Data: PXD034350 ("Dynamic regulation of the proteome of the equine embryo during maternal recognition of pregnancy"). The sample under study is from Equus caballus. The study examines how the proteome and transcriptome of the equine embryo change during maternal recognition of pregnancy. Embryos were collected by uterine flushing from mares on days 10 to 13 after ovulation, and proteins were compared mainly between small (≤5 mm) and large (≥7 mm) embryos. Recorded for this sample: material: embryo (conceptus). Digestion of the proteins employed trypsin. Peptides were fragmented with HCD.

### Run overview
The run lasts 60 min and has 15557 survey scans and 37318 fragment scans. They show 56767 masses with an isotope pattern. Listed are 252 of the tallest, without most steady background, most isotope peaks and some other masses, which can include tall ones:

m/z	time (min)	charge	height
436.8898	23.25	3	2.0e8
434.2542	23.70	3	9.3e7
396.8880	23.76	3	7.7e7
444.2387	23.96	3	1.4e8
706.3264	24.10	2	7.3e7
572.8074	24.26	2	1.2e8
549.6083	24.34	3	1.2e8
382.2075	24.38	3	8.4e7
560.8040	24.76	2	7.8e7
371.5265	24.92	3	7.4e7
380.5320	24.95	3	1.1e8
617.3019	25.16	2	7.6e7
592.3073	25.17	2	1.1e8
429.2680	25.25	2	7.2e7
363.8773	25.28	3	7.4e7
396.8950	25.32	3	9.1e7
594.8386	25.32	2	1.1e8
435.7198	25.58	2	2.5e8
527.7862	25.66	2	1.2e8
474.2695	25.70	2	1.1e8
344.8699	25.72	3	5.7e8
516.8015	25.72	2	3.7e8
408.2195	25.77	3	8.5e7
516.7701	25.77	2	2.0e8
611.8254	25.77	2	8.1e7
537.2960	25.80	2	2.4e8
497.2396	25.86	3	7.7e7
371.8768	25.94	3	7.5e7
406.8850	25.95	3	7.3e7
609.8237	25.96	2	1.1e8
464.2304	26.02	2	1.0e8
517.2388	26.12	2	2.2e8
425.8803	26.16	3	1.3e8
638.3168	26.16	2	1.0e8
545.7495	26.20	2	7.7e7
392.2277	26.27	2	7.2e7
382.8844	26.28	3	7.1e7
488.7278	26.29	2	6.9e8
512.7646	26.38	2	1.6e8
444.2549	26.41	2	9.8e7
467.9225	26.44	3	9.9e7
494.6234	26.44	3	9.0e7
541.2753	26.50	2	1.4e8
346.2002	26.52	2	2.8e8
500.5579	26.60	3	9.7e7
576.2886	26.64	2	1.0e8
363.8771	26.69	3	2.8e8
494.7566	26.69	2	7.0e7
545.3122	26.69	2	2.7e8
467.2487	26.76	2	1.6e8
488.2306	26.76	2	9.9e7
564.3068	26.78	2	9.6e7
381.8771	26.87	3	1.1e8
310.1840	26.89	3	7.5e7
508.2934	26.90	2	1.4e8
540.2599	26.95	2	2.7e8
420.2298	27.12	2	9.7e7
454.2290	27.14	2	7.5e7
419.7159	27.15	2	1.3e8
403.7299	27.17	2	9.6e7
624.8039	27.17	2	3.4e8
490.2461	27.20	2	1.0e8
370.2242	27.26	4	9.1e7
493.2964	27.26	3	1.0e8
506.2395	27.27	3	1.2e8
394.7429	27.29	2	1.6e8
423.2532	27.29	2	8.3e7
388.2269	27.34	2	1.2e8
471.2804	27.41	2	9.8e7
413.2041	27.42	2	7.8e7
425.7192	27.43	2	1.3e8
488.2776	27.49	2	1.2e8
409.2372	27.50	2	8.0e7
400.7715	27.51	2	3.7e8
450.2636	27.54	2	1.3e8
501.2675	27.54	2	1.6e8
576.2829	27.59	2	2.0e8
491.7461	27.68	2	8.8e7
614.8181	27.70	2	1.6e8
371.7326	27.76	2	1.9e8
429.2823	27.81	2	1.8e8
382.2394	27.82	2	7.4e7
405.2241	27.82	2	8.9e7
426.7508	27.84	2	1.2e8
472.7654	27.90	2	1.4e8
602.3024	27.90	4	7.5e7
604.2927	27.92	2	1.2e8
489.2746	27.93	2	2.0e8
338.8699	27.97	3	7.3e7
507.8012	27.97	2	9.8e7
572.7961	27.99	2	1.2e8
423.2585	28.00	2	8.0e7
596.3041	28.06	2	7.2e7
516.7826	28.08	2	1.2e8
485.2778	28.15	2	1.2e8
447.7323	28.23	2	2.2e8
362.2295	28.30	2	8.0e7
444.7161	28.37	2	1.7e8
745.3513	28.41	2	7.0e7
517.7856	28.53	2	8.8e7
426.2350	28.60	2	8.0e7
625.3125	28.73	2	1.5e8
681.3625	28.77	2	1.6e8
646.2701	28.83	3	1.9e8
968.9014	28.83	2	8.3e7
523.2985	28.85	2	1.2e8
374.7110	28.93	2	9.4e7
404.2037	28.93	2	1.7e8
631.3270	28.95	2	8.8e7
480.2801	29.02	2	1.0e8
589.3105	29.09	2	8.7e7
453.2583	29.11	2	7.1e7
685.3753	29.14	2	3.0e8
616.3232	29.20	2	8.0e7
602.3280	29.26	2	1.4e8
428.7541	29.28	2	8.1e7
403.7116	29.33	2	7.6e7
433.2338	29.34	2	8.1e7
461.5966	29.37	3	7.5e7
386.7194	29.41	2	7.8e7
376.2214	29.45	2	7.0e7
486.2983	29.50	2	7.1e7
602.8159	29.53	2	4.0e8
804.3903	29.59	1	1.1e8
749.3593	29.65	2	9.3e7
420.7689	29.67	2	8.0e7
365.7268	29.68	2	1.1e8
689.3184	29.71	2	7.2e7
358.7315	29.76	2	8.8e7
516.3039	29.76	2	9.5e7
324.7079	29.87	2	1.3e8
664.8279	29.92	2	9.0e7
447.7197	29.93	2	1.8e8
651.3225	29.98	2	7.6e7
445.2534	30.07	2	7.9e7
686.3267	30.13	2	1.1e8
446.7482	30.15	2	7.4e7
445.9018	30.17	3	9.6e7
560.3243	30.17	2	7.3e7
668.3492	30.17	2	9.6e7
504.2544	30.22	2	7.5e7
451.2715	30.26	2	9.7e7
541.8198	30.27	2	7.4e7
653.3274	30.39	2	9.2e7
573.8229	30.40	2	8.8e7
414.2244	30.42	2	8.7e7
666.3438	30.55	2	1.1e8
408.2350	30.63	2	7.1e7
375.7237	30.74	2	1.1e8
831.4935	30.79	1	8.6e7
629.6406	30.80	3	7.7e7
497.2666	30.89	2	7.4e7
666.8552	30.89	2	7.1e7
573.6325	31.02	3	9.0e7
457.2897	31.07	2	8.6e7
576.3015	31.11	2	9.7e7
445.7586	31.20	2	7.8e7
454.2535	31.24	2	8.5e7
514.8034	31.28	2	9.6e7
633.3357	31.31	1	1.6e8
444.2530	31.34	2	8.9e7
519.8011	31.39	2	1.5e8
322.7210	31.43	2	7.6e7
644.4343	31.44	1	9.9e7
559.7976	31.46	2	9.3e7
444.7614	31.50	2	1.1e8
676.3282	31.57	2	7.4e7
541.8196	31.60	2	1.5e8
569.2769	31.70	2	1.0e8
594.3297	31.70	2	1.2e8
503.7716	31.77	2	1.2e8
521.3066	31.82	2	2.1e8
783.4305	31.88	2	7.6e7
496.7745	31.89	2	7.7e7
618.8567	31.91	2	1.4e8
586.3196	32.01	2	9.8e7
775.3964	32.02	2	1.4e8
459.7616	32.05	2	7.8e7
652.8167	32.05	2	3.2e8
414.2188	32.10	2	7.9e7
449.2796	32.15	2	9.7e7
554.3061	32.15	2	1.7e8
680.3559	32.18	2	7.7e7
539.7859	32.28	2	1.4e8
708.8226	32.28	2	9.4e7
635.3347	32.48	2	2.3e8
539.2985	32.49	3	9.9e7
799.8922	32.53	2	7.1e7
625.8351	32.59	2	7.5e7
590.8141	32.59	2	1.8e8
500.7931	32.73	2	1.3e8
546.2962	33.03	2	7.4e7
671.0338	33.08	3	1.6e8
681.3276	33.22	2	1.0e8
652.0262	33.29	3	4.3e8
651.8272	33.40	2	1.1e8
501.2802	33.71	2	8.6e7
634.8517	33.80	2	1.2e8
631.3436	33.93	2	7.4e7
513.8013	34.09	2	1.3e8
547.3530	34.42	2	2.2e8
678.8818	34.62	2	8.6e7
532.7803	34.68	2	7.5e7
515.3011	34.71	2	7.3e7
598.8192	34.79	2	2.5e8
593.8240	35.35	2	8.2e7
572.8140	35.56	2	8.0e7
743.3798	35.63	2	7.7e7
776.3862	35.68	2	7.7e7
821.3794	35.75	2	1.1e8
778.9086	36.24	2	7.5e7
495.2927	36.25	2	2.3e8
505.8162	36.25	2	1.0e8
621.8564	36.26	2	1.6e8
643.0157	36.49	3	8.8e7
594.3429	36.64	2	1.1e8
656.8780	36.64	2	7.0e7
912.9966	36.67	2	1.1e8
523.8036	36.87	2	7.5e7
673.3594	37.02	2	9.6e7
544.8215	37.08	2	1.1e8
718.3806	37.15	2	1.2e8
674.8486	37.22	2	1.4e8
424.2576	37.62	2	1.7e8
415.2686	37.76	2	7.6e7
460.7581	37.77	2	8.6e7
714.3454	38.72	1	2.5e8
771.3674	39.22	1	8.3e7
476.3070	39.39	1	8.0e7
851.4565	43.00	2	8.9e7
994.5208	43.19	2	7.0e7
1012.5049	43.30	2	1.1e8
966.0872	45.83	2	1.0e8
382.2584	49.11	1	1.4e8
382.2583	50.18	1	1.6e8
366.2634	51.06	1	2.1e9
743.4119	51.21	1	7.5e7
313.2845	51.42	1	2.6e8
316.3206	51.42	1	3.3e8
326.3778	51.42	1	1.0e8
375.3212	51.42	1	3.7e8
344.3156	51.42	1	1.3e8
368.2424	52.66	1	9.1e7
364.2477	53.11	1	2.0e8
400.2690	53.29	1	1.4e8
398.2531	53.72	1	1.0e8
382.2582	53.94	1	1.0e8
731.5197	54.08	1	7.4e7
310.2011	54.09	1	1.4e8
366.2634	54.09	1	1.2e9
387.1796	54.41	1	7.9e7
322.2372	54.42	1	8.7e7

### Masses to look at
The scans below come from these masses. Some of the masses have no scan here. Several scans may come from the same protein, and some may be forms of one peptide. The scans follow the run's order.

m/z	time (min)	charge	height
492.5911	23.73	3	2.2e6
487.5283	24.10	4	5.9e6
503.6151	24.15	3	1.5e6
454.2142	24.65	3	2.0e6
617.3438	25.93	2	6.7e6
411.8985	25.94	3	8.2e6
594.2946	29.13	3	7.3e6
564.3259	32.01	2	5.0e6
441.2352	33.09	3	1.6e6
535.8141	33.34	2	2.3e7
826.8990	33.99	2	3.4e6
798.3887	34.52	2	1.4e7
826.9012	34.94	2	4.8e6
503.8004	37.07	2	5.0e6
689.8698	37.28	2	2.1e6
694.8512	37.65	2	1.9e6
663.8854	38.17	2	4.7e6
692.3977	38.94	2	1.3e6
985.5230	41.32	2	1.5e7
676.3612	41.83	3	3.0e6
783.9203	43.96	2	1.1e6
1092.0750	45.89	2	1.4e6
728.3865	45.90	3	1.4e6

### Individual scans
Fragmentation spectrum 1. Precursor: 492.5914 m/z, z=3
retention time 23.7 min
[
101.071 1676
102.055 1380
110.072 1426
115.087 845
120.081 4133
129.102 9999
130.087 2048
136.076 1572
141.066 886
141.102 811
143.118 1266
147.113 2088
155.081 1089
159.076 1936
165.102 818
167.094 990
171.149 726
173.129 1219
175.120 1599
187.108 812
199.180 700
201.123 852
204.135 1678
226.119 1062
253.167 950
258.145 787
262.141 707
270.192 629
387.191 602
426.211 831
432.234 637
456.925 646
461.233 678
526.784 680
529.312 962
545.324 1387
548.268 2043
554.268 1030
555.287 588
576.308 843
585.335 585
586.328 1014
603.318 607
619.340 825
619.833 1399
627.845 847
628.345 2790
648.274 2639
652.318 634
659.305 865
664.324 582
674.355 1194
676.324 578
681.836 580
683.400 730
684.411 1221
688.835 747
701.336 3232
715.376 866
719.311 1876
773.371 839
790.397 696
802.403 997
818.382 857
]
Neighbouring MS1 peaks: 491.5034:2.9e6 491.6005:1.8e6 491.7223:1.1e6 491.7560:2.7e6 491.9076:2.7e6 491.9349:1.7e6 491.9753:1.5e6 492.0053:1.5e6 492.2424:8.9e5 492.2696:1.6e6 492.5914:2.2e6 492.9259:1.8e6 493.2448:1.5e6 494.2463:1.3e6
Top hit: IRFQESEE[+57.0215]RPK, toss-up, 45%; alternatively IRFQESE[+57.0215]ERPK, long shot, 25%
Protein: Heat shock 70 kDa protein 4 (HSPA4, F6YZJ4), if the peptide is right
Peak annotations (best match): 101.071 is immonium Q, 102.055 is immonium E, 120.081 is immonium F, 129.102 is y1-H2O+, 130.087 is y1-NH3+, 147.113 is y1+, 253.167 is b2-NH3+, 270.192 is b2+, 545.324 is b4+, 586.328 is y4+, 674.355 is b5+, 681.836 is y10++, 715.376 is y5+, 802.403 is y6+

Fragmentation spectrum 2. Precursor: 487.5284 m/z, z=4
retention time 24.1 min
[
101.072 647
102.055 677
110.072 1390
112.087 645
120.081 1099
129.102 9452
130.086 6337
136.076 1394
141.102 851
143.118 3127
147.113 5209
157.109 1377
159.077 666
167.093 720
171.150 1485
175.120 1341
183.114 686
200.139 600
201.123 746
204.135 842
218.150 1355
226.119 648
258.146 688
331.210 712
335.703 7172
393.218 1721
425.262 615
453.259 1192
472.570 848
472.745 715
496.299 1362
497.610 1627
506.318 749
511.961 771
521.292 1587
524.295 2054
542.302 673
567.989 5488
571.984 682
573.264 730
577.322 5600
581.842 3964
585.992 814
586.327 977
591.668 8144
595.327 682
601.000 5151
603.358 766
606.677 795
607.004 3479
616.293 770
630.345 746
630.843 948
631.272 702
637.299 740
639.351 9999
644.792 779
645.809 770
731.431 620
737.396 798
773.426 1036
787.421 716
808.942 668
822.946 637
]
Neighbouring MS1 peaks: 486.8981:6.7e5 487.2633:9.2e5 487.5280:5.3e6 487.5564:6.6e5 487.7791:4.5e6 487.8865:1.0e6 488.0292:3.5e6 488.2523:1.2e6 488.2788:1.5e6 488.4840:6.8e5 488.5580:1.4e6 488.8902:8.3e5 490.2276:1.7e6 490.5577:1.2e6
Top hit: RPLRPQVVTDDGRAPAAK, very likely, 90%
Protein: Adipocyte plasma membrane-associated protein (APMAP, F7CSZ7)
Peak annotations: 101.072 is immonium Q, 112.087 is immonium R-NH3, 129.102 is y1-H2O+, 130.086 is y1-NH3+, 147.113 is y1+, 175.120 is b4+++, 200.139 is y2-H2O+, 201.123 is y2-NH3+, 218.150 is y2+, 226.119 is int. PQ, 335.703 is y7++, 393.218 is y8++, 497.610 is b13+++, 506.318 is b4-NH3+, 521.292 is b14+++, 577.322 is b16+++, 581.842 is b10++, 601.000 is b17+++, 630.345 is b11-H2O++, 630.843 is b11-NH3++, 639.351 is b11++, 731.431 is b6-NH3+, 737.396 is b13-NH3++

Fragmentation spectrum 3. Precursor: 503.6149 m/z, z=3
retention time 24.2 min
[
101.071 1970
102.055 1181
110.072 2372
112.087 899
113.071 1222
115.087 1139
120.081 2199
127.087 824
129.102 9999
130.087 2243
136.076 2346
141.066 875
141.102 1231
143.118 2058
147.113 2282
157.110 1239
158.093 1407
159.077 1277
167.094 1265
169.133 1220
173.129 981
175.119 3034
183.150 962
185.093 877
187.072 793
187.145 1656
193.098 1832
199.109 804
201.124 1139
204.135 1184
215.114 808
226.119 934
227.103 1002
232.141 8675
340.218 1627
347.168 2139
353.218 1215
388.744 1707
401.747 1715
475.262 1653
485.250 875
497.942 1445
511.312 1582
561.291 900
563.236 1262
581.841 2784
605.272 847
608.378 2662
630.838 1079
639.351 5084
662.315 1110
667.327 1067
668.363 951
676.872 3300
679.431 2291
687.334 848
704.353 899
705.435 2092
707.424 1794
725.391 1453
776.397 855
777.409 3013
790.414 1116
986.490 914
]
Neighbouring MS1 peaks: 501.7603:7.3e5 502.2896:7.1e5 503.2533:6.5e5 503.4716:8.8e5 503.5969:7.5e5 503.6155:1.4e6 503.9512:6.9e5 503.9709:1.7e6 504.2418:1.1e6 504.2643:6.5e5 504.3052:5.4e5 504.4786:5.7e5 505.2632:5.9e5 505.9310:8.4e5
Top hit: RPLRPQVVTDDGR, near certain, 99%
Protein: Adipocyte plasma membrane-associated protein (APMAP, F7CSZ7)
Peak annotations: 101.071 is immonium Q, 112.087 is immonium R-NH3, 157.110 is y1-H2O+, 158.093 is y1-NH3+, 175.119 is y1+, 215.114 is y2-NH3+, 232.141 is y2+, 347.168 is y3+, 497.942 is p-NH3+++, 563.236 is y5+, 581.841 is b10++, 630.838 is b11-NH3++, 639.351 is b11++, 662.315 is y6+, 668.363 is y12-NH3++, 676.872 is y12++, 986.490 is y9+

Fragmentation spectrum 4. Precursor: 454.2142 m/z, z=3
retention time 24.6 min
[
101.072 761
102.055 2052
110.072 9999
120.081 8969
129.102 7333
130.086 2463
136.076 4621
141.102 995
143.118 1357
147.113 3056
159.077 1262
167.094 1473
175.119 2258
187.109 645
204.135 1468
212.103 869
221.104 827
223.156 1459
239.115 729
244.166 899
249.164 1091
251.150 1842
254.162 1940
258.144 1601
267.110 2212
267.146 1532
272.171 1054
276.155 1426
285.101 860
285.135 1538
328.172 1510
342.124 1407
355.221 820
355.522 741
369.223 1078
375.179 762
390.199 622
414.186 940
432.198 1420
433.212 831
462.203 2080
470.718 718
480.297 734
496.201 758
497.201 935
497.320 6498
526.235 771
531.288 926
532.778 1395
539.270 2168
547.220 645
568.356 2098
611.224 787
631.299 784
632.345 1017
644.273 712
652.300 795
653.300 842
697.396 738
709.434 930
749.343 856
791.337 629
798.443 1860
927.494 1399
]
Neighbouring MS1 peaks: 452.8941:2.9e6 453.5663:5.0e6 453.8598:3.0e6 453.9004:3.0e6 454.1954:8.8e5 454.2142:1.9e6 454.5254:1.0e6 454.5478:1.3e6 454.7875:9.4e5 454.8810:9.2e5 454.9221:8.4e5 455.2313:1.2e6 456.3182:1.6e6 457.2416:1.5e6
Top hit: HLE[+57.0215]FSHDQYK, long shot, 20%; alternatively HLEFSH[+57.0215]DQYK, long shot, 10%; alternatively HLEFSHD[+57.0215]QYK, long shot, 5%
Protein: N-acetylneuraminate-9-phosphate synthase (NANS, F6YM24), if the peptide is right
Peak annotations (best match): 101.072 is immonium Q, 110.072 is immonium H, 120.081 is immonium F, 129.102 is y1-H2O+, 130.086 is y1-NH3+, 136.076 is immonium Y, 147.113 is y1+, 223.156 is a2+, 251.150 is b2+, 462.203 is b7++, 526.235 is b8++, 653.300 is b5-H2O+

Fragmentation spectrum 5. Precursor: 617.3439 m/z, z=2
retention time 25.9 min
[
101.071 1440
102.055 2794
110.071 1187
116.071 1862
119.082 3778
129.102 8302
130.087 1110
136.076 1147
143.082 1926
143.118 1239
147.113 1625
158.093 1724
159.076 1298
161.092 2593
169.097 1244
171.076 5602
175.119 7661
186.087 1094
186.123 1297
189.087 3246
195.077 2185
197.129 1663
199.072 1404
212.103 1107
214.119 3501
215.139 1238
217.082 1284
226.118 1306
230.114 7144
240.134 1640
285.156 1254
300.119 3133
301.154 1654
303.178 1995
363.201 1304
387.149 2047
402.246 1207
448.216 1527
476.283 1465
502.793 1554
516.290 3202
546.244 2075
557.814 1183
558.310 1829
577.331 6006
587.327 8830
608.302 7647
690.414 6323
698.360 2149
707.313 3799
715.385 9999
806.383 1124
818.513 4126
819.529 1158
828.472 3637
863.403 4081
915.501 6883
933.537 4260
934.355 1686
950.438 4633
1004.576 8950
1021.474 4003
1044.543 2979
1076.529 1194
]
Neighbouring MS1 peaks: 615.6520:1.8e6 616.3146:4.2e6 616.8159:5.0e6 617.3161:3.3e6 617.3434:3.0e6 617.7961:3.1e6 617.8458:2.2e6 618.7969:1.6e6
Top hit: TQADKLTLTSR, near certain, 99%
Protein: Ornithine aminotransferase (OAT, A0A3Q2LQ87)
Peak annotations: 101.071 is immonium Q, 158.093 is y1-NH3+, 175.119 is y1+, 212.103 is b2-H2O+, 230.114 is b2+, 301.154 is b3+, 363.201 is y3+, 476.283 is y4+, 502.793 is y9++, 557.814 is y10-H2O++, 558.310 is y10-NH3++, 577.331 is y5+, 690.414 is y6+, 818.513 is y7+, 933.537 is y8+, 1004.576 is y9+

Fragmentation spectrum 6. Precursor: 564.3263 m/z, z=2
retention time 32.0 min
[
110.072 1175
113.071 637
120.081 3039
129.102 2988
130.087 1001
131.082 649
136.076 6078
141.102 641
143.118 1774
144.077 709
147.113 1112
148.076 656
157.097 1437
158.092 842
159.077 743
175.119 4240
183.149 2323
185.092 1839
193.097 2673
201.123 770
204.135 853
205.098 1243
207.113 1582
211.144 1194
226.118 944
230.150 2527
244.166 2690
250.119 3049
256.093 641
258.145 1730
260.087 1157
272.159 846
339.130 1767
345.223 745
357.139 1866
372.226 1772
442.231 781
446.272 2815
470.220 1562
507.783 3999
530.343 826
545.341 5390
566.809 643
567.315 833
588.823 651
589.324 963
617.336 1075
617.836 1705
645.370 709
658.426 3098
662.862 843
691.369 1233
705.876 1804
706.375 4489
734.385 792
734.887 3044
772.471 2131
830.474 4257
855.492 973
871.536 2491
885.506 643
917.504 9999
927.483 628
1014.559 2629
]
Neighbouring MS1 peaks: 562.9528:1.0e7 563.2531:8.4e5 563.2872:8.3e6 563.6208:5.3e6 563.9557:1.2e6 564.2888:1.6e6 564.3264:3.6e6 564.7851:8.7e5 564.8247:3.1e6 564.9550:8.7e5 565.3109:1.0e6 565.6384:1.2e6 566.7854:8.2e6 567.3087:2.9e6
Top hit: LPSD[+57.0215]IVTAVR, very likely, 90%
Protein: Ornithine aminotransferase (OAT, A0A3Q2LQ87)
Peak annotations: 158.092 is y1-NH3+, 175.119 is y1+, 183.149 is a2+, 211.144 is b2+, 272.159 is int. VTA, 339.130 is int. PSD[+57.0215]-H2O, 345.223 is y3+, 357.139 is int. PSD[+57.0215], 442.231 is a4+, 446.272 is y4+, 470.220 is b4+, 507.783 is y9++, 545.341 is y5+, 658.426 is y6+, 830.474 is y7+, 917.504 is y8+, 1014.559 is y9+

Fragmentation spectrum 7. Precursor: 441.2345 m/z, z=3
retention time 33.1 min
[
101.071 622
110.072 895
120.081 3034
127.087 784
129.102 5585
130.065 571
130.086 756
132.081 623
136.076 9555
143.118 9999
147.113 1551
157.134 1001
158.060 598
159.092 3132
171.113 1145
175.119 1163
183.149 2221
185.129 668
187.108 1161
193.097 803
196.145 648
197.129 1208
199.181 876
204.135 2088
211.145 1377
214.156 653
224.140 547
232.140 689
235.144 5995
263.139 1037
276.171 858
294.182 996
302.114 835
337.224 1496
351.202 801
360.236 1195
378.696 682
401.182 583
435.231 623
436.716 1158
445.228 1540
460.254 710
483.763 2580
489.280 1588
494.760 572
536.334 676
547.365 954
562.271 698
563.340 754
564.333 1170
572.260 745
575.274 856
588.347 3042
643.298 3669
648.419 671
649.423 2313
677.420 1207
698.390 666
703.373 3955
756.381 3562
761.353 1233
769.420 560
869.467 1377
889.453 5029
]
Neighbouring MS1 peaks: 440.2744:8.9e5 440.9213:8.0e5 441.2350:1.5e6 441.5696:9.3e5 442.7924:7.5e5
Top hit: GIYVWDVEGRK, near certain, 98%
Protein: Ornithine aminotransferase (OAT, A0A3Q2LQ87)
Peak annotations: 129.102 is y1-H2O+, 130.086 is y1-NH3+, 136.076 is immonium Y, 143.118 is a2+, 147.113 is y1+, 159.092 is immonium W, 171.113 is b2+, 235.144 is int. YV-CO, 263.139 is int. YV, 302.114 is int. WD, 360.236 is y3+, 401.182 is int. VWD, 435.231 is p-H2O+++, 436.716 is y7-NH3++, 445.228 is y7++, 489.280 is y4+, 494.760 is y8++, 588.347 is y5+, 703.373 is y6+, 889.453 is y7+

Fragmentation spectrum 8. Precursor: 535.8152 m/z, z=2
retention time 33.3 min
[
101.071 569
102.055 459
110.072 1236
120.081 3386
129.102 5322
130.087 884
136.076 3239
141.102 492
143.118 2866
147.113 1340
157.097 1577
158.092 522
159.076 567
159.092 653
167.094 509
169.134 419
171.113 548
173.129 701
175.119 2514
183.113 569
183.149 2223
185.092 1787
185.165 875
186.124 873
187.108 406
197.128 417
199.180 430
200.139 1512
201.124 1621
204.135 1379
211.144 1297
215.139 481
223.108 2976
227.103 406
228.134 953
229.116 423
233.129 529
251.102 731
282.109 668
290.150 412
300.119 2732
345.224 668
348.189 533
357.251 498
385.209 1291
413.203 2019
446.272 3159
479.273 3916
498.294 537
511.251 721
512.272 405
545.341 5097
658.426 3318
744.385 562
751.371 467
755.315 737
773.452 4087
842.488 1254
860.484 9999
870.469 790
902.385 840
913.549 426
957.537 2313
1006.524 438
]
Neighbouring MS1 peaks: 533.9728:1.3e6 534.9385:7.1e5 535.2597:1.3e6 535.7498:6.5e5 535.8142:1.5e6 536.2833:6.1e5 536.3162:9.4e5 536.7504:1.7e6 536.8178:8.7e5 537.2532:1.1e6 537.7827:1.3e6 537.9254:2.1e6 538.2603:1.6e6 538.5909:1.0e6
Compared with scan 6, this peptide measures about 57.02 Da lighter. Recurring here: scan 6's b2+, y1+, y3+, y4+, y5+ and y6+. Shifted by that mass, divided by the ion's charge: scan 6's b4+ to 413.203, y7+ to 773.452, y8+ to 860.484, y9+ to 957.537, y9++ to 479.273.
Top hit: LPSDIVTAVR, near certain, 99%
Protein: Ornithine aminotransferase (OAT, A0A3Q2LQ87)
Peak annotations: 143.118 is int. AV-CO, 157.097 is int. PS-CO, 158.092 is y1-NH3+, 171.113 is int. AV, 173.129 is int. VT-CO, 175.119 is y1+, 183.113 is int. VT-H2O, 183.149 is a2+, 185.092 is int. PS, 201.124 is int. VT, 211.144 is b2+, 229.116 is int. DI, 282.109 is int. PSD-H2O, 300.119 is int. PSD, 345.224 is y3+, 385.209 is a4+, 413.203 is b4+, 446.272 is y4+, 479.273 is y9++, 512.272 is int. PSDIV, 545.341 is y5+, 658.426 is y6+, 773.452 is y7+, 860.484 is y8+, 957.537 is y9+

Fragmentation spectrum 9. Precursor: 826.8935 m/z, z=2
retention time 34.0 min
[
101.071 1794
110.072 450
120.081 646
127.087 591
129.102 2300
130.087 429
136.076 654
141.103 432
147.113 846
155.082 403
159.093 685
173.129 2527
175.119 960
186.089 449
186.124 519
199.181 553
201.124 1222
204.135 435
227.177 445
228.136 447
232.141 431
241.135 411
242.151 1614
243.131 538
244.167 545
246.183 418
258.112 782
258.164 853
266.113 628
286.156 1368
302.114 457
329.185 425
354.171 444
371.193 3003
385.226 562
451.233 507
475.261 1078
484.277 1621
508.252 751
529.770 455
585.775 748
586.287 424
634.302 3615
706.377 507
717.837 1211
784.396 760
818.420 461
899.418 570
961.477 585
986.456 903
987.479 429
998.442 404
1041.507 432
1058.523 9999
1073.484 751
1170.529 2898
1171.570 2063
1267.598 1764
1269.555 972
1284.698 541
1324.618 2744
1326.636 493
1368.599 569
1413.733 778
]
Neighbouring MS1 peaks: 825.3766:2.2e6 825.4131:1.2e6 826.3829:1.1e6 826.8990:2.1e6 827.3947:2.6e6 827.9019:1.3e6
Top hit: TVQGPPSSDYIFE[+57.0215]R, long shot, 35%
Protein: Ornithine aminotransferase (OAT, A0A3Q2LQ87), if the peptide is right
Peak annotations: 101.071 is immonium Q, 120.081 is immonium F, 136.076 is immonium Y, 173.129 is a2+, 175.119 is y1+, 201.124 is b2+, 329.185 is b3+, 508.252 is y3+, 585.775 is y9++, 634.302 is y10++, 717.837 is y12-H2O++, 784.396 is y5+, 899.418 is y6+, 986.456 is y7+, 1073.484 is y8+, 1170.529 is y9+, 1267.598 is y10+, 1324.618 is y11+

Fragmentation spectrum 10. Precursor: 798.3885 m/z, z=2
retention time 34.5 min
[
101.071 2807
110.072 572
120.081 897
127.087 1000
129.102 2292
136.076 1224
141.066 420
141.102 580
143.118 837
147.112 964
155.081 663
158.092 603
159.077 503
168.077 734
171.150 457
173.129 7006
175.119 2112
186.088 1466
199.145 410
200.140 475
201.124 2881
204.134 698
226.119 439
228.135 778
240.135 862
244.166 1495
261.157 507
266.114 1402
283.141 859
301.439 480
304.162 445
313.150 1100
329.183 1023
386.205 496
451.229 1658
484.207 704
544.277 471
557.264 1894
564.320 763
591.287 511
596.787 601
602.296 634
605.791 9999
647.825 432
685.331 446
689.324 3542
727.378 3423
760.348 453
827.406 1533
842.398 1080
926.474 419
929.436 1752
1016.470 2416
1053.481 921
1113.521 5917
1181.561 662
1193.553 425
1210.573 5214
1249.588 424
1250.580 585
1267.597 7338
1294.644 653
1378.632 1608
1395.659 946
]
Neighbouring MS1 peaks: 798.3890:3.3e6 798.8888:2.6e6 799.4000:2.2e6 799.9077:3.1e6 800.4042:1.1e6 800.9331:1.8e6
Top hit: TVQGPPSSDYIFER, near certain, 99%
Protein: Ornithine aminotransferase (OAT, A0A3Q2LQ87)
Peak annotations: 101.071 is immonium Q, 120.081 is immonium F, 127.087 is int. GP-CO, 136.076 is immonium Y, 155.081 is int. GP, 158.092 is y1-NH3+, 173.129 is a2+, 175.119 is y1+, 186.088 is int. QG, 200.140 is int. VQ-CO, 201.124 is b2+, 228.135 is int. VQ, 283.141 is int. QGP, 304.162 is y2+, 329.183 is b3+, 386.205 is b4+, 451.229 is y3+, 484.207 is int. PPSSD, 557.264 is y9++, 564.320 is y4+, 596.787 is y10-H2O++, 605.791 is y10++, 689.324 is y12-H2O++, 727.378 is y5+, 842.398 is y6+, 929.436 is y7+, 1016.470 is y8+, 1113.521 is y9+, 1193.553 is y10-NH3+, 1210.573 is y10+, 1249.588 is y11-H2O+, 1250.580 is y11-NH3+, 1267.597 is y11+, 1378.632 is y12-NH3+, 1395.659 is y12+

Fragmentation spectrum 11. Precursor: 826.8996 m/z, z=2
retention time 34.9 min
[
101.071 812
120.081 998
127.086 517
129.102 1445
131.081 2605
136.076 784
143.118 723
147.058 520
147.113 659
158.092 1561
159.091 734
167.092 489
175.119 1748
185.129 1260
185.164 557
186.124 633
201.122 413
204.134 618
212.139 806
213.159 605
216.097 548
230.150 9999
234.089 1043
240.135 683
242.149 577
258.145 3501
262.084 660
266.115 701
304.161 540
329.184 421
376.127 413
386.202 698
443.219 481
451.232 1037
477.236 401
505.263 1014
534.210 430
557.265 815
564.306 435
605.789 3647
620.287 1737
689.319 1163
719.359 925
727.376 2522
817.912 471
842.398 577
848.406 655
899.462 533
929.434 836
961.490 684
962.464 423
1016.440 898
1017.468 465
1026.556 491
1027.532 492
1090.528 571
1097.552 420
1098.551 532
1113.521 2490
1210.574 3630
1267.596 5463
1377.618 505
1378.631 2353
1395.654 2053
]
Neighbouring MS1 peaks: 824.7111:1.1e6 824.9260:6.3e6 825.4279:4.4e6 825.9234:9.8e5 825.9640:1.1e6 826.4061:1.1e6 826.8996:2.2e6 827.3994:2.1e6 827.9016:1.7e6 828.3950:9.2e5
Against scan 10, this peptide measures about 57.02 Da heavier. Shared peaks include that scan's y6+, y7+, y9+, y9++, y10+, y10++, y11+ and y12+. Shifted by that mass: that scan's b2+ to 258.145, b3+ to 386.202, b4+ to 443.219.
Top hit: [+57.0215]-TVQGPPSSDYIFER, toss-up, 55%
Protein: Ornithine aminotransferase (OAT, A0A3Q2LQ87), if the peptide is right
Peak annotations: 101.071 is immonium Q, 120.081 is immonium F, 131.081 is a1+, 136.076 is immonium Y, 158.092 is y1-NH3+, 175.119 is y1+, 230.150 is a2+, 240.135 is b2-H2O+, 258.145 is b2+, 304.161 is y2+, 386.202 is b3+, 443.219 is b4+, 451.232 is y3+, 557.265 is y9++, 564.306 is y4+, 605.789 is y10++, 689.319 is y12-H2O++, 727.376 is y5+, 842.398 is y6+, 929.434 is y7+, 1113.521 is y9+, 1210.574 is y10+, 1267.596 is y11+, 1378.631 is y12-NH3+, 1395.654 is y12+

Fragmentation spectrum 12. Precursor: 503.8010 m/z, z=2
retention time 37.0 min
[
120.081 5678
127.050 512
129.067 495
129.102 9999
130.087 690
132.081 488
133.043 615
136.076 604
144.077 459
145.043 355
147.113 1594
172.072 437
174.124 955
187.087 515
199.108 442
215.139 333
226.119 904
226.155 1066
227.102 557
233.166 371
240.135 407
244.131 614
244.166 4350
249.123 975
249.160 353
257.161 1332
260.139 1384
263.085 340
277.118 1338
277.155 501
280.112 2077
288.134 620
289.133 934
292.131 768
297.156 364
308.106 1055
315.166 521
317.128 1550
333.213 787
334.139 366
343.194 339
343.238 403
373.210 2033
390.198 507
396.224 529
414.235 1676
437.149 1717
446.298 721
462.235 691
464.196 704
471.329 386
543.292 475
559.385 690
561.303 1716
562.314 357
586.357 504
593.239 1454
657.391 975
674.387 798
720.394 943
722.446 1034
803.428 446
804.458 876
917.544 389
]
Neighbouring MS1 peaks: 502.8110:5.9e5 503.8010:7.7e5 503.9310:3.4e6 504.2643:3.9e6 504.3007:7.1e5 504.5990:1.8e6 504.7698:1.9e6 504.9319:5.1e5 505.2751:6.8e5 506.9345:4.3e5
Top hit: [+57.0215]-NLYIISVK, very likely, 90%
Protein: Large ribosomal subunit protein uL14 (RPL23, A0A3Q2LDJ2)
Peak annotations: 129.102 is y1-H2O+, 130.087 is y1-NH3+, 136.076 is immonium Y, 144.077 is a1+, 147.113 is y1+, 172.072 is b1+, 215.139 is y4-NH3++, 257.161 is a2+, 333.213 is y3+, 446.298 is y4+, 543.292 is b4-H2O+, 559.385 is y5+, 561.303 is b4+, 674.387 is b5+, 722.446 is y6+

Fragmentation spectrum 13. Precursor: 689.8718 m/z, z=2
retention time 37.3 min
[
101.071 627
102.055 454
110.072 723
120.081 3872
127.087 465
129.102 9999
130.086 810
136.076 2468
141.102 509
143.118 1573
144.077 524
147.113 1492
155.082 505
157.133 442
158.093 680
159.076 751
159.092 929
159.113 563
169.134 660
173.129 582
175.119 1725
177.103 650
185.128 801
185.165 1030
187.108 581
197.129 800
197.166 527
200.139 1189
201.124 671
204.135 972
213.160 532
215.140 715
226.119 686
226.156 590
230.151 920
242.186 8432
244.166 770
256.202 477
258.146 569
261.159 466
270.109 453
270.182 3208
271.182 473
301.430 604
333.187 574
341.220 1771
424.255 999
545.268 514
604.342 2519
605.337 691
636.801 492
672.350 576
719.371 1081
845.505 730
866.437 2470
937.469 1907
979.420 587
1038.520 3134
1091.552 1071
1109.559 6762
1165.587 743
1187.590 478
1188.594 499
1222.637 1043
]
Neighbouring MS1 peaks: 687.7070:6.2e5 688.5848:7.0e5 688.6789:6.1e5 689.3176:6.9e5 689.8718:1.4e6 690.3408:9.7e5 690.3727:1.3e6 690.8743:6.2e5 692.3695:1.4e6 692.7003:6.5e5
Top hit: [+57.0215]-VLATAFDTTLGGR, likely, 75%
Protein: Heat shock 70 kDa protein 4 (HSPA4, F6YZJ4), if the peptide is right
Peak annotations: 120.081 is immonium F, 129.102 is a1+, 157.133 is int. LA-CO, 158.093 is y1-NH3+, 175.119 is y1+, 185.128 is int. LA, 197.129 is int. TL-H2O, 215.140 is int. TL, 242.186 is a2+, 270.182 is b2+, 341.220 is b3+, 424.255 is b4-H2O+, 604.342 is y6+, 719.371 is y7+, 866.437 is y8+, 937.469 is y9+, 1038.520 is y10+, 1091.552 is y11-H2O+, 1109.559 is y11+, 1222.637 is y12+

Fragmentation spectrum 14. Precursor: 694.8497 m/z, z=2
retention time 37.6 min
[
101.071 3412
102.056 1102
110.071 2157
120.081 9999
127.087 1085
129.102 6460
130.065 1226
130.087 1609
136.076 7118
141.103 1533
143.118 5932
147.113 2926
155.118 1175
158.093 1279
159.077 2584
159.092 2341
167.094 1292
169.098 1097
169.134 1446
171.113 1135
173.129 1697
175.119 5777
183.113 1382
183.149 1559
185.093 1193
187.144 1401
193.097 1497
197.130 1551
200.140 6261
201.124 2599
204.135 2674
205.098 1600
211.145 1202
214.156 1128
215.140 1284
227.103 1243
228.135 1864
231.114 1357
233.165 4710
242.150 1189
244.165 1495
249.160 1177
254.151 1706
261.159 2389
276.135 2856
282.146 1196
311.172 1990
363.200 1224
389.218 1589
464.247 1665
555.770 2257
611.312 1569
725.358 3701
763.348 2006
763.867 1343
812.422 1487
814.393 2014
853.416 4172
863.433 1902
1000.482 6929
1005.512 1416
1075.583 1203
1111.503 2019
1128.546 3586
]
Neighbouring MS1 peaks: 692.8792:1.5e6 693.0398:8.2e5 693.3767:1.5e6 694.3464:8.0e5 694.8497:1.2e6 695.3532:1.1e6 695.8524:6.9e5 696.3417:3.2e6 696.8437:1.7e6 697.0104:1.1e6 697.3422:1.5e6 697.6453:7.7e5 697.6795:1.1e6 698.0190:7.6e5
Top hit: IFQFQNFTSTR, near certain, 99%
Protein: Pre-rRNA-processing protein TSR1 homolog (TSR1, A0A9L0TTQ6)
Peak annotations: 101.071 is immonium Q, 120.081 is immonium F, 158.093 is y1-NH3+, 175.119 is y1+, 233.165 is a2+, 261.159 is b2+, 363.200 is y3+, 389.218 is b3+, 464.247 is y4+, 555.770 is y9-H2O++, 611.312 is y5+, 725.358 is y6+, 853.416 is y7+, 1000.482 is y8+, 1111.503 is y9-NH3+, 1128.546 is y9+

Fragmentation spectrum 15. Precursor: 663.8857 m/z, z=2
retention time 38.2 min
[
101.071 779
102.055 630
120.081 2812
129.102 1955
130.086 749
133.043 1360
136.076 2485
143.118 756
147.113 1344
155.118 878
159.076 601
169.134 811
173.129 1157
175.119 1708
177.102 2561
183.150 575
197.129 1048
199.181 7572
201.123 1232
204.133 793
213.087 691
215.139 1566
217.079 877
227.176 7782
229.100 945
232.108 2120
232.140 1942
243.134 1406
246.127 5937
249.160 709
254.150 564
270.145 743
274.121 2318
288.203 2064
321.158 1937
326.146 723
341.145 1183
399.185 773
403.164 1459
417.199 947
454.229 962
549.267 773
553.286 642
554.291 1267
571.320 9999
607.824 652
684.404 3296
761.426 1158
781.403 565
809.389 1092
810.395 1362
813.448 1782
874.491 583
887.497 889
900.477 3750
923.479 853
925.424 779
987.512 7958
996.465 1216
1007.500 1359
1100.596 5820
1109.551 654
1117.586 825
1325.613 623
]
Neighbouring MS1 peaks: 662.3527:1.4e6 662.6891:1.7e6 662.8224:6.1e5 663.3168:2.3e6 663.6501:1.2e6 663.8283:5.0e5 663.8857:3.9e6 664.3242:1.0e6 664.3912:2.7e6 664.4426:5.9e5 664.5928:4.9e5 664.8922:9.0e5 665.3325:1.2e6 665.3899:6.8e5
Top hit: LLLSSEIPIEGR, near certain, 99%
Protein: Adipocyte plasma membrane-associated protein (APMAP, F7CSZ7)
Peak annotations: 102.055 is immonium E, 173.129 is int. LS-CO, 175.119 is y1+, 199.181 is a2+, 201.123 is int. LS, 215.139 is int. EI-CO, 227.176 is b2+, 232.140 is y2+, 243.134 is int. EI, 417.199 is int. LSSE, 554.291 is y5-NH3+, 571.320 is y5+, 684.404 is y6+, 813.448 is y7+, 900.477 is y8+, 987.512 is y9+, 1100.596 is y10+
Likely also present: C[+57.0215]LELFSELAEDKENYK, charge 3, m/z 663.32; its peaks: 147.113 is y1+, 274.121 is b2+, 403.164 is b3+, 925.424 is y7+, 996.465 is y8+, 1109.551 is y9+

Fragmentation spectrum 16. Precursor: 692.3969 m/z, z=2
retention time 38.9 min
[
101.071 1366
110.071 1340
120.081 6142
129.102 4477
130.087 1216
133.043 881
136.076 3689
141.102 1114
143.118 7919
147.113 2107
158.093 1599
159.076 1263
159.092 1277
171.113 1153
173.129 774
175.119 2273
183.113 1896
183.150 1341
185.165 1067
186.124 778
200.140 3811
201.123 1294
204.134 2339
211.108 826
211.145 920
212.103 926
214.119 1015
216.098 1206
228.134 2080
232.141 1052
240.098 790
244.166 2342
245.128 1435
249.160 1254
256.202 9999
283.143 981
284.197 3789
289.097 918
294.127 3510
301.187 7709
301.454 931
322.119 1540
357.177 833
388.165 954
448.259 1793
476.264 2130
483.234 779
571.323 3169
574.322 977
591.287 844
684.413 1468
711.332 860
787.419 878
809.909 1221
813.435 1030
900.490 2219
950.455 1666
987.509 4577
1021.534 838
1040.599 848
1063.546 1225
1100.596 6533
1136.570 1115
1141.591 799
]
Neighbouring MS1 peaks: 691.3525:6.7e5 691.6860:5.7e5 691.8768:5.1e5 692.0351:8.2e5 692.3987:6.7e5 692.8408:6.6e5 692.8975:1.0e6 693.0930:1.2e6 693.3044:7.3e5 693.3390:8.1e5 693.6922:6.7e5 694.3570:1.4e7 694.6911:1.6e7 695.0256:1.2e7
Against scan 15, the neutral mass is about 57.02 Da heavier. Recurring here: that scan's y1+, y2+, y5+, y6+, y8+, y9+ and y10+. Shifted by that mass: that scan's b2+ to 284.197.
Top hit: [+57.0215]-LLLSSEIPIEGR, very likely, 85%
Protein: Adipocyte plasma membrane-associated protein (APMAP, F7CSZ7)
Peak annotations: 143.118 is a1+, 158.093 is y1-NH3+, 171.113 is b1+, 175.119 is y1+, 232.141 is y2+, 256.202 is a2+, 284.197 is b2+, 571.323 is y5+, 684.413 is y6+, 900.490 is y8+, 987.509 is y9+, 1100.596 is y10+

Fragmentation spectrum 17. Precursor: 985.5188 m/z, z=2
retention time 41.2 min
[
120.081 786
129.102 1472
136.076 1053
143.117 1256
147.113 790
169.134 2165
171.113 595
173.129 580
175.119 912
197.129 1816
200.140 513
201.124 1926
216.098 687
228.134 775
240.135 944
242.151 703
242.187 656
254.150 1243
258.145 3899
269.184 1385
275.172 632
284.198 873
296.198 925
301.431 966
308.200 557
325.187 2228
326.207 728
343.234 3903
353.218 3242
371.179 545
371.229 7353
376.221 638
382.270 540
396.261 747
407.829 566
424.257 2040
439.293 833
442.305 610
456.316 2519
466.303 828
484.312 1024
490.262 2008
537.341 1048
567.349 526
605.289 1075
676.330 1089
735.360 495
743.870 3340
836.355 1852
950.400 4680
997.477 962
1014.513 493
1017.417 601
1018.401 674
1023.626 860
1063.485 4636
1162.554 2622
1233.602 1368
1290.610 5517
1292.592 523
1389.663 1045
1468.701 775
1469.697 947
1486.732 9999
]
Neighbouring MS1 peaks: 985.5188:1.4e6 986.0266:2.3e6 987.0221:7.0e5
Top hit: ISLGLPVGAVINC[+57.0215]ADNTGAK, near certain, 99%
Protein: Large ribosomal subunit protein uL14 (RPL23, A0A3Q2LDJ2)
Peak annotations: 129.102 is y1-H2O+, 143.117 is int. LG-CO, 147.113 is y1+, 169.134 is int. PV-CO, 171.113 is int. LG, 173.129 is a2+, 197.129 is int. PV, 200.140 is y2-H2O+, 201.124 is b2+, 216.098 is int. NT, 228.134 is int. IN, 254.150 is int. PVG, 258.145 is y3-NH3+, 275.172 is y3+, 284.198 is int. LGL, 296.198 is b3-H2O+, 325.187 is int. PVGA, 343.234 is a4+, 353.218 is b4-H2O+, 371.229 is b4+, 376.221 is y4+, 424.257 is int. PVGAV, 456.316 is a5+, 466.303 is b5-H2O+, 484.312 is b5+, 490.262 is y5+, 537.341 is int. PVGAVI, 605.289 is y6+, 676.330 is y7+, 735.360 is y15-NH3++, 743.870 is y15++, 836.355 is y8+, 950.400 is y9+, 1063.485 is y10+, 1162.554 is y11+, 1290.610 is y13+, 1469.697 is y15-NH3+, 1486.732 is y15+

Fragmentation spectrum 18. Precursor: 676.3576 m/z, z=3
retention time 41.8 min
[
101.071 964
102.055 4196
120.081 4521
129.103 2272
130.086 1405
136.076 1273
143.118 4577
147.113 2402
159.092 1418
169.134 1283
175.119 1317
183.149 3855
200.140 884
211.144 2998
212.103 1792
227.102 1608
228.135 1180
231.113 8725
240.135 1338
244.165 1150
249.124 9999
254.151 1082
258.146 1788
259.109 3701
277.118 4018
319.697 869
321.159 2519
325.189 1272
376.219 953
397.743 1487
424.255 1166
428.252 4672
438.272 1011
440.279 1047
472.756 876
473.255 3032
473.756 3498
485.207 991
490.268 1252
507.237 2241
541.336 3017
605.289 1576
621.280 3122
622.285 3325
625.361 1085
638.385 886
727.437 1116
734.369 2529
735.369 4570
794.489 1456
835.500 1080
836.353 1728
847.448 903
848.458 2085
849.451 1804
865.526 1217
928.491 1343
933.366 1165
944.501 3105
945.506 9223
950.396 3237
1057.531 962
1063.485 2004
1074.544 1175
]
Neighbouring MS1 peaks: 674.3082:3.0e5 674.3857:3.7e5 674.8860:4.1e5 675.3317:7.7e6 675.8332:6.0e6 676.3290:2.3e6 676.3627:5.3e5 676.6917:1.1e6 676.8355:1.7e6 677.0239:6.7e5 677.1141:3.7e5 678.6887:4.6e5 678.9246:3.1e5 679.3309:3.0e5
Compared with scan 17, the neutral mass is about 57.03 Da heavier. The peaks in common include scan 17's y1+, y4+, y5+, y6+, y8+, y9+ and y10+. Moved by the same mass: that scan's b2+ to 258.146, b4+ to 428.252, b5+ to 541.336.
Top hit: [+57.0215]-ISLGLPVGAVINC[+57.0215]ADNTGAK, likely, 75%
Protein: Large ribosomal subunit protein uL14 (RPL23, A0A3Q2LDJ2), if the peptide is right
Peak annotations: 129.103 is y1-H2O+, 130.086 is y1-NH3+, 143.118 is a1+, 147.113 is y1+, 200.140 is y2-H2O+, 228.135 is int. VGA, 240.135 is b2-H2O+, 254.151 is int. PVG, 258.146 is b2+, 325.189 is int. PVGA, 376.219 is y4+, 424.255 is int. PVGAV, 428.252 is b4+, 490.268 is y5+, 541.336 is b5+, 605.289 is y6+, 638.385 is b6+, 735.369 is y15-NH3++, 794.489 is b8+, 836.353 is y8+, 865.526 is b9+, 933.366 is y9-NH3+, 950.396 is y9+, 1063.485 is y10+

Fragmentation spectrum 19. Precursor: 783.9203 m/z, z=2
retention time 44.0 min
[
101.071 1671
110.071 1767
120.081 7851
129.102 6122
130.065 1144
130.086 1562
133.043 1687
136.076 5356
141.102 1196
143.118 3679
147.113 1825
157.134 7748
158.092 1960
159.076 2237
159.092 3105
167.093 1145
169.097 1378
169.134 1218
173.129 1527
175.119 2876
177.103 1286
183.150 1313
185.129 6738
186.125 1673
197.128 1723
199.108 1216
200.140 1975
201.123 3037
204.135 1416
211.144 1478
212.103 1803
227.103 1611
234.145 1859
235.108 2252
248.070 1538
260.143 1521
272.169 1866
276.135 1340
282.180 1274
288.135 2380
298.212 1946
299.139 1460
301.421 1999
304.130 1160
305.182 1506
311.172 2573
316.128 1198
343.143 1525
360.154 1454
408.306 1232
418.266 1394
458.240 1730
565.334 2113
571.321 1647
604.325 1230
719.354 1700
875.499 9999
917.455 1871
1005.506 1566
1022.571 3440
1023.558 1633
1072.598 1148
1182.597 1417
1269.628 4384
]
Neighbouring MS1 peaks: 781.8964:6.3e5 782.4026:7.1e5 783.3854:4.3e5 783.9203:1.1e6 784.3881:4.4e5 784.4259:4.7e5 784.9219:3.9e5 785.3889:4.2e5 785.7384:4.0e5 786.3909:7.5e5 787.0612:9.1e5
Top hit: AIISC[+57.0215]FPNVFLASK, near certain, 99%
Protein: Beta-1,3-galactosyl-O-glycosyl-glycoprotein beta-1,6-N-acetylglucosaminyltransferase 3 (GCNT3, F7A6K3)
Peak annotations: 120.081 is immonium F, 129.102 is y1-H2O+, 130.086 is y1-NH3+, 133.043 is immonium C(cam), 147.113 is y1+, 157.134 is a2+, 185.129 is b2+, 234.145 is y2+, 298.212 is b3+, 305.182 is y3+, 311.172 is int. PNV, 418.266 is y4+, 458.240 is int. FPNV, 565.334 is y5+, 571.321 is int. PNVFL, 875.499 is y8+, 1022.571 is y9+, 1182.597 is y10+, 1269.628 is y11+

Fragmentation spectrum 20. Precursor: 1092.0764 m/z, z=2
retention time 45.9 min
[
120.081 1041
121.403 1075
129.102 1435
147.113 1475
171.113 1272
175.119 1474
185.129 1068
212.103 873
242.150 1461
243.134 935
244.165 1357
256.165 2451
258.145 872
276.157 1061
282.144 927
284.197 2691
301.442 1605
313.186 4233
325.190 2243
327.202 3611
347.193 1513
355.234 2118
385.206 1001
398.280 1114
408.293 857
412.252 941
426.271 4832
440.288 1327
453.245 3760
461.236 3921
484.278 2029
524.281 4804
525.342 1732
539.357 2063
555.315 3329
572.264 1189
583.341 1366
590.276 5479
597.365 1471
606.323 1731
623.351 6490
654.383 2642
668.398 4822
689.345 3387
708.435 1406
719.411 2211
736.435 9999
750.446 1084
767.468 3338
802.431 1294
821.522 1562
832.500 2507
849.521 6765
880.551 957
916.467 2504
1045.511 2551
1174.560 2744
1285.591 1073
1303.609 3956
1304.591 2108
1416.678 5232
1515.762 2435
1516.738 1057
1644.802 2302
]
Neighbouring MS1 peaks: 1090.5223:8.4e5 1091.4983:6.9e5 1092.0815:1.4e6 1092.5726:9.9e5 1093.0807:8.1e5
Top hit: VAIAALEVLEEENLVENAEK, near certain, 99%
Protein: Ornithine aminotransferase (OAT, A0A3Q2LQ87)
Peak annotations: 129.102 is y1-H2O+, 147.113 is y1+, 171.113 is b2+, 185.129 is int. AI, 243.134 is int. LE, 256.165 is int. AIA, 258.145 is y2-H2O+, 276.157 is y2+, 284.197 is b3+, 327.202 is int. NLV, 347.193 is y3+, 355.234 is b4+, 385.206 is int. AALE, 398.280 is a5+, 426.271 is b5+, 461.236 is y4+, 539.357 is b6+, 572.264 is y5-H2O+, 590.276 is y5+, 668.398 is b7+, 689.345 is y6+, 767.468 is b8+, 802.431 is y7+, 880.551 is b9+, 916.467 is y8+, 1045.511 is y9+, 1174.560 is y10+, 1285.591 is y11-H2O+, 1303.609 is y11+, 1416.678 is y12+, 1515.762 is y13+, 1644.802 is y14+

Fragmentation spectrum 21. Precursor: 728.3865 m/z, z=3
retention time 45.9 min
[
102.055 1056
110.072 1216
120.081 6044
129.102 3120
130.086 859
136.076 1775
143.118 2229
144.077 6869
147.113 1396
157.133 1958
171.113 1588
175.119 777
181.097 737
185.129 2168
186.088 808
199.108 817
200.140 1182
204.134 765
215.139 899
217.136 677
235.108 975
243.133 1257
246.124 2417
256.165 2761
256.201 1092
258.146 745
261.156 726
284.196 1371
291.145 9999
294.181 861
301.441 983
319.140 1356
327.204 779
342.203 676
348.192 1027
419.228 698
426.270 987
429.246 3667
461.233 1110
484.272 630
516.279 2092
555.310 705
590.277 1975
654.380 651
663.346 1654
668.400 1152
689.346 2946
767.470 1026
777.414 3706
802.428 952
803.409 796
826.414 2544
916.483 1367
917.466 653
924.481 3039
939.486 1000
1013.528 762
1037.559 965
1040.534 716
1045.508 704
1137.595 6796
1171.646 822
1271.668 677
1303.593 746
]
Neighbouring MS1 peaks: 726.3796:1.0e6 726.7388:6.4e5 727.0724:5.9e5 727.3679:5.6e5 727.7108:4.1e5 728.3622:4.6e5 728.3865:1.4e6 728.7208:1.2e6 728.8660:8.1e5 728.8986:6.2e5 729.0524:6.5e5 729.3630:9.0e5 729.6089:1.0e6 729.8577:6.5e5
The same neutral mass as scan 20, in a different charge state and at about the same time. Recurring here: that scan's y1+, y4+, y5+, y6+, y7+, y8+, y9+ and y11+.
Top hit: VAIAALEVLEEENLVENAEK, near certain, 99%
Protein: Ornithine aminotransferase (OAT, A0A3Q2LQ87)
Peak annotations: 102.055 is immonium E, 129.102 is y1-H2O+, 130.086 is y1-NH3+, 143.118 is a2+, 147.113 is y1+, 171.113 is b2+, 256.165 is int. AIA, 256.201 is a3+, 258.146 is y2-H2O+, 284.196 is b3+, 327.204 is int. NLV, 342.203 is int. LEV, 426.270 is b5+, 461.233 is y4+, 590.277 is y5+, 668.400 is b7+, 689.346 is y6+, 767.470 is b8+, 802.428 is y7+, 916.483 is y8+, 1045.508 is y9+, 1303.593 is y11+

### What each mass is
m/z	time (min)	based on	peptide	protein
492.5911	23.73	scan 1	IRFQESEE[+57.0215]RPK (only a guess)	HSPA4, if the peptide is right
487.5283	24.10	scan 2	RPLRPQVVTDDGRAPAAK	APMAP
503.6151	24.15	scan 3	RPLRPQVVTDDGR	APMAP
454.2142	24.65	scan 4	HLE[+57.0215]FSHDQYK (only a guess)	NANS, if the peptide is right
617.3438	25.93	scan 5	TQADKLTLTSR	OAT
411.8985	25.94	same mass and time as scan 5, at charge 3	TQADKLTLTSR	OAT
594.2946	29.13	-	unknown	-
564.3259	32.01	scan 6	LPSD[+57.0215]IVTAVR	OAT
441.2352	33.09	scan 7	GIYVWDVEGRK	OAT
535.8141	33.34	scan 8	LPSDIVTAVR	OAT
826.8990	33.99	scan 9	TVQGPPSSDYIFE[+57.0215]R (only a guess)	OAT, if the peptide is right
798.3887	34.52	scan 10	TVQGPPSSDYIFER	OAT
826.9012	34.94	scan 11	[+57.0215]-TVQGPPSSDYIFER (uncertain)	OAT, if the peptide is right
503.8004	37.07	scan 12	[+57.0215]-NLYIISVK	RPL23
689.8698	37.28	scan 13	[+57.0215]-VLATAFDTTLGGR (uncertain)	HSPA4, if the peptide is right
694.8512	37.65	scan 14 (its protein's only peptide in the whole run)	IFQFQNFTSTR	TSR1 (rests on one peptide)
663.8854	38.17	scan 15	LLLSSEIPIEGR	APMAP
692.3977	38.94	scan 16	[+57.0215]-LLLSSEIPIEGR	APMAP
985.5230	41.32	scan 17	ISLGLPVGAVINC[+57.0215]ADNTGAK	RPL23
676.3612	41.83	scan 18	[+57.0215]-ISLGLPVGAVINC[+57.0215]ADNTGAK (uncertain)	RPL23, if the peptide is right
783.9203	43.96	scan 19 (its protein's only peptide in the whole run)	AIISC[+57.0215]FPNVFLASK	GCNT3 (rests on one peptide)
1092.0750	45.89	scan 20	VAIAALEVLEEENLVENAEK	OAT
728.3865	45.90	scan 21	VAIAALEVLEEENLVENAEK	OAT

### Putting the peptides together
- Scans 2, 3, 15 and 16: 3 peptides of Adipocyte plasma membrane-associated protein (APMAP, F7CSZ7). These scans cover residues 11-28 and 180-191 of its 412 residues.
- Scans 5, 6, 7, 8, 10, 20 and 21: 5 peptides of Ornithine aminotransferase (OAT, A0A3Q2LQ87). These scans cover residues 33-46, 67-77, 103-113, 332-351 and 363-372 of its 439 residues. Scans 9 and 11 may belong here too.
- Scans 12 and 17: 2 peptides of Large ribosomal subunit protein uL14 (RPL23, A0A3Q2LDJ2). These scans cover residues 16-43 of its 140 residues. Scan 18 may belong here too.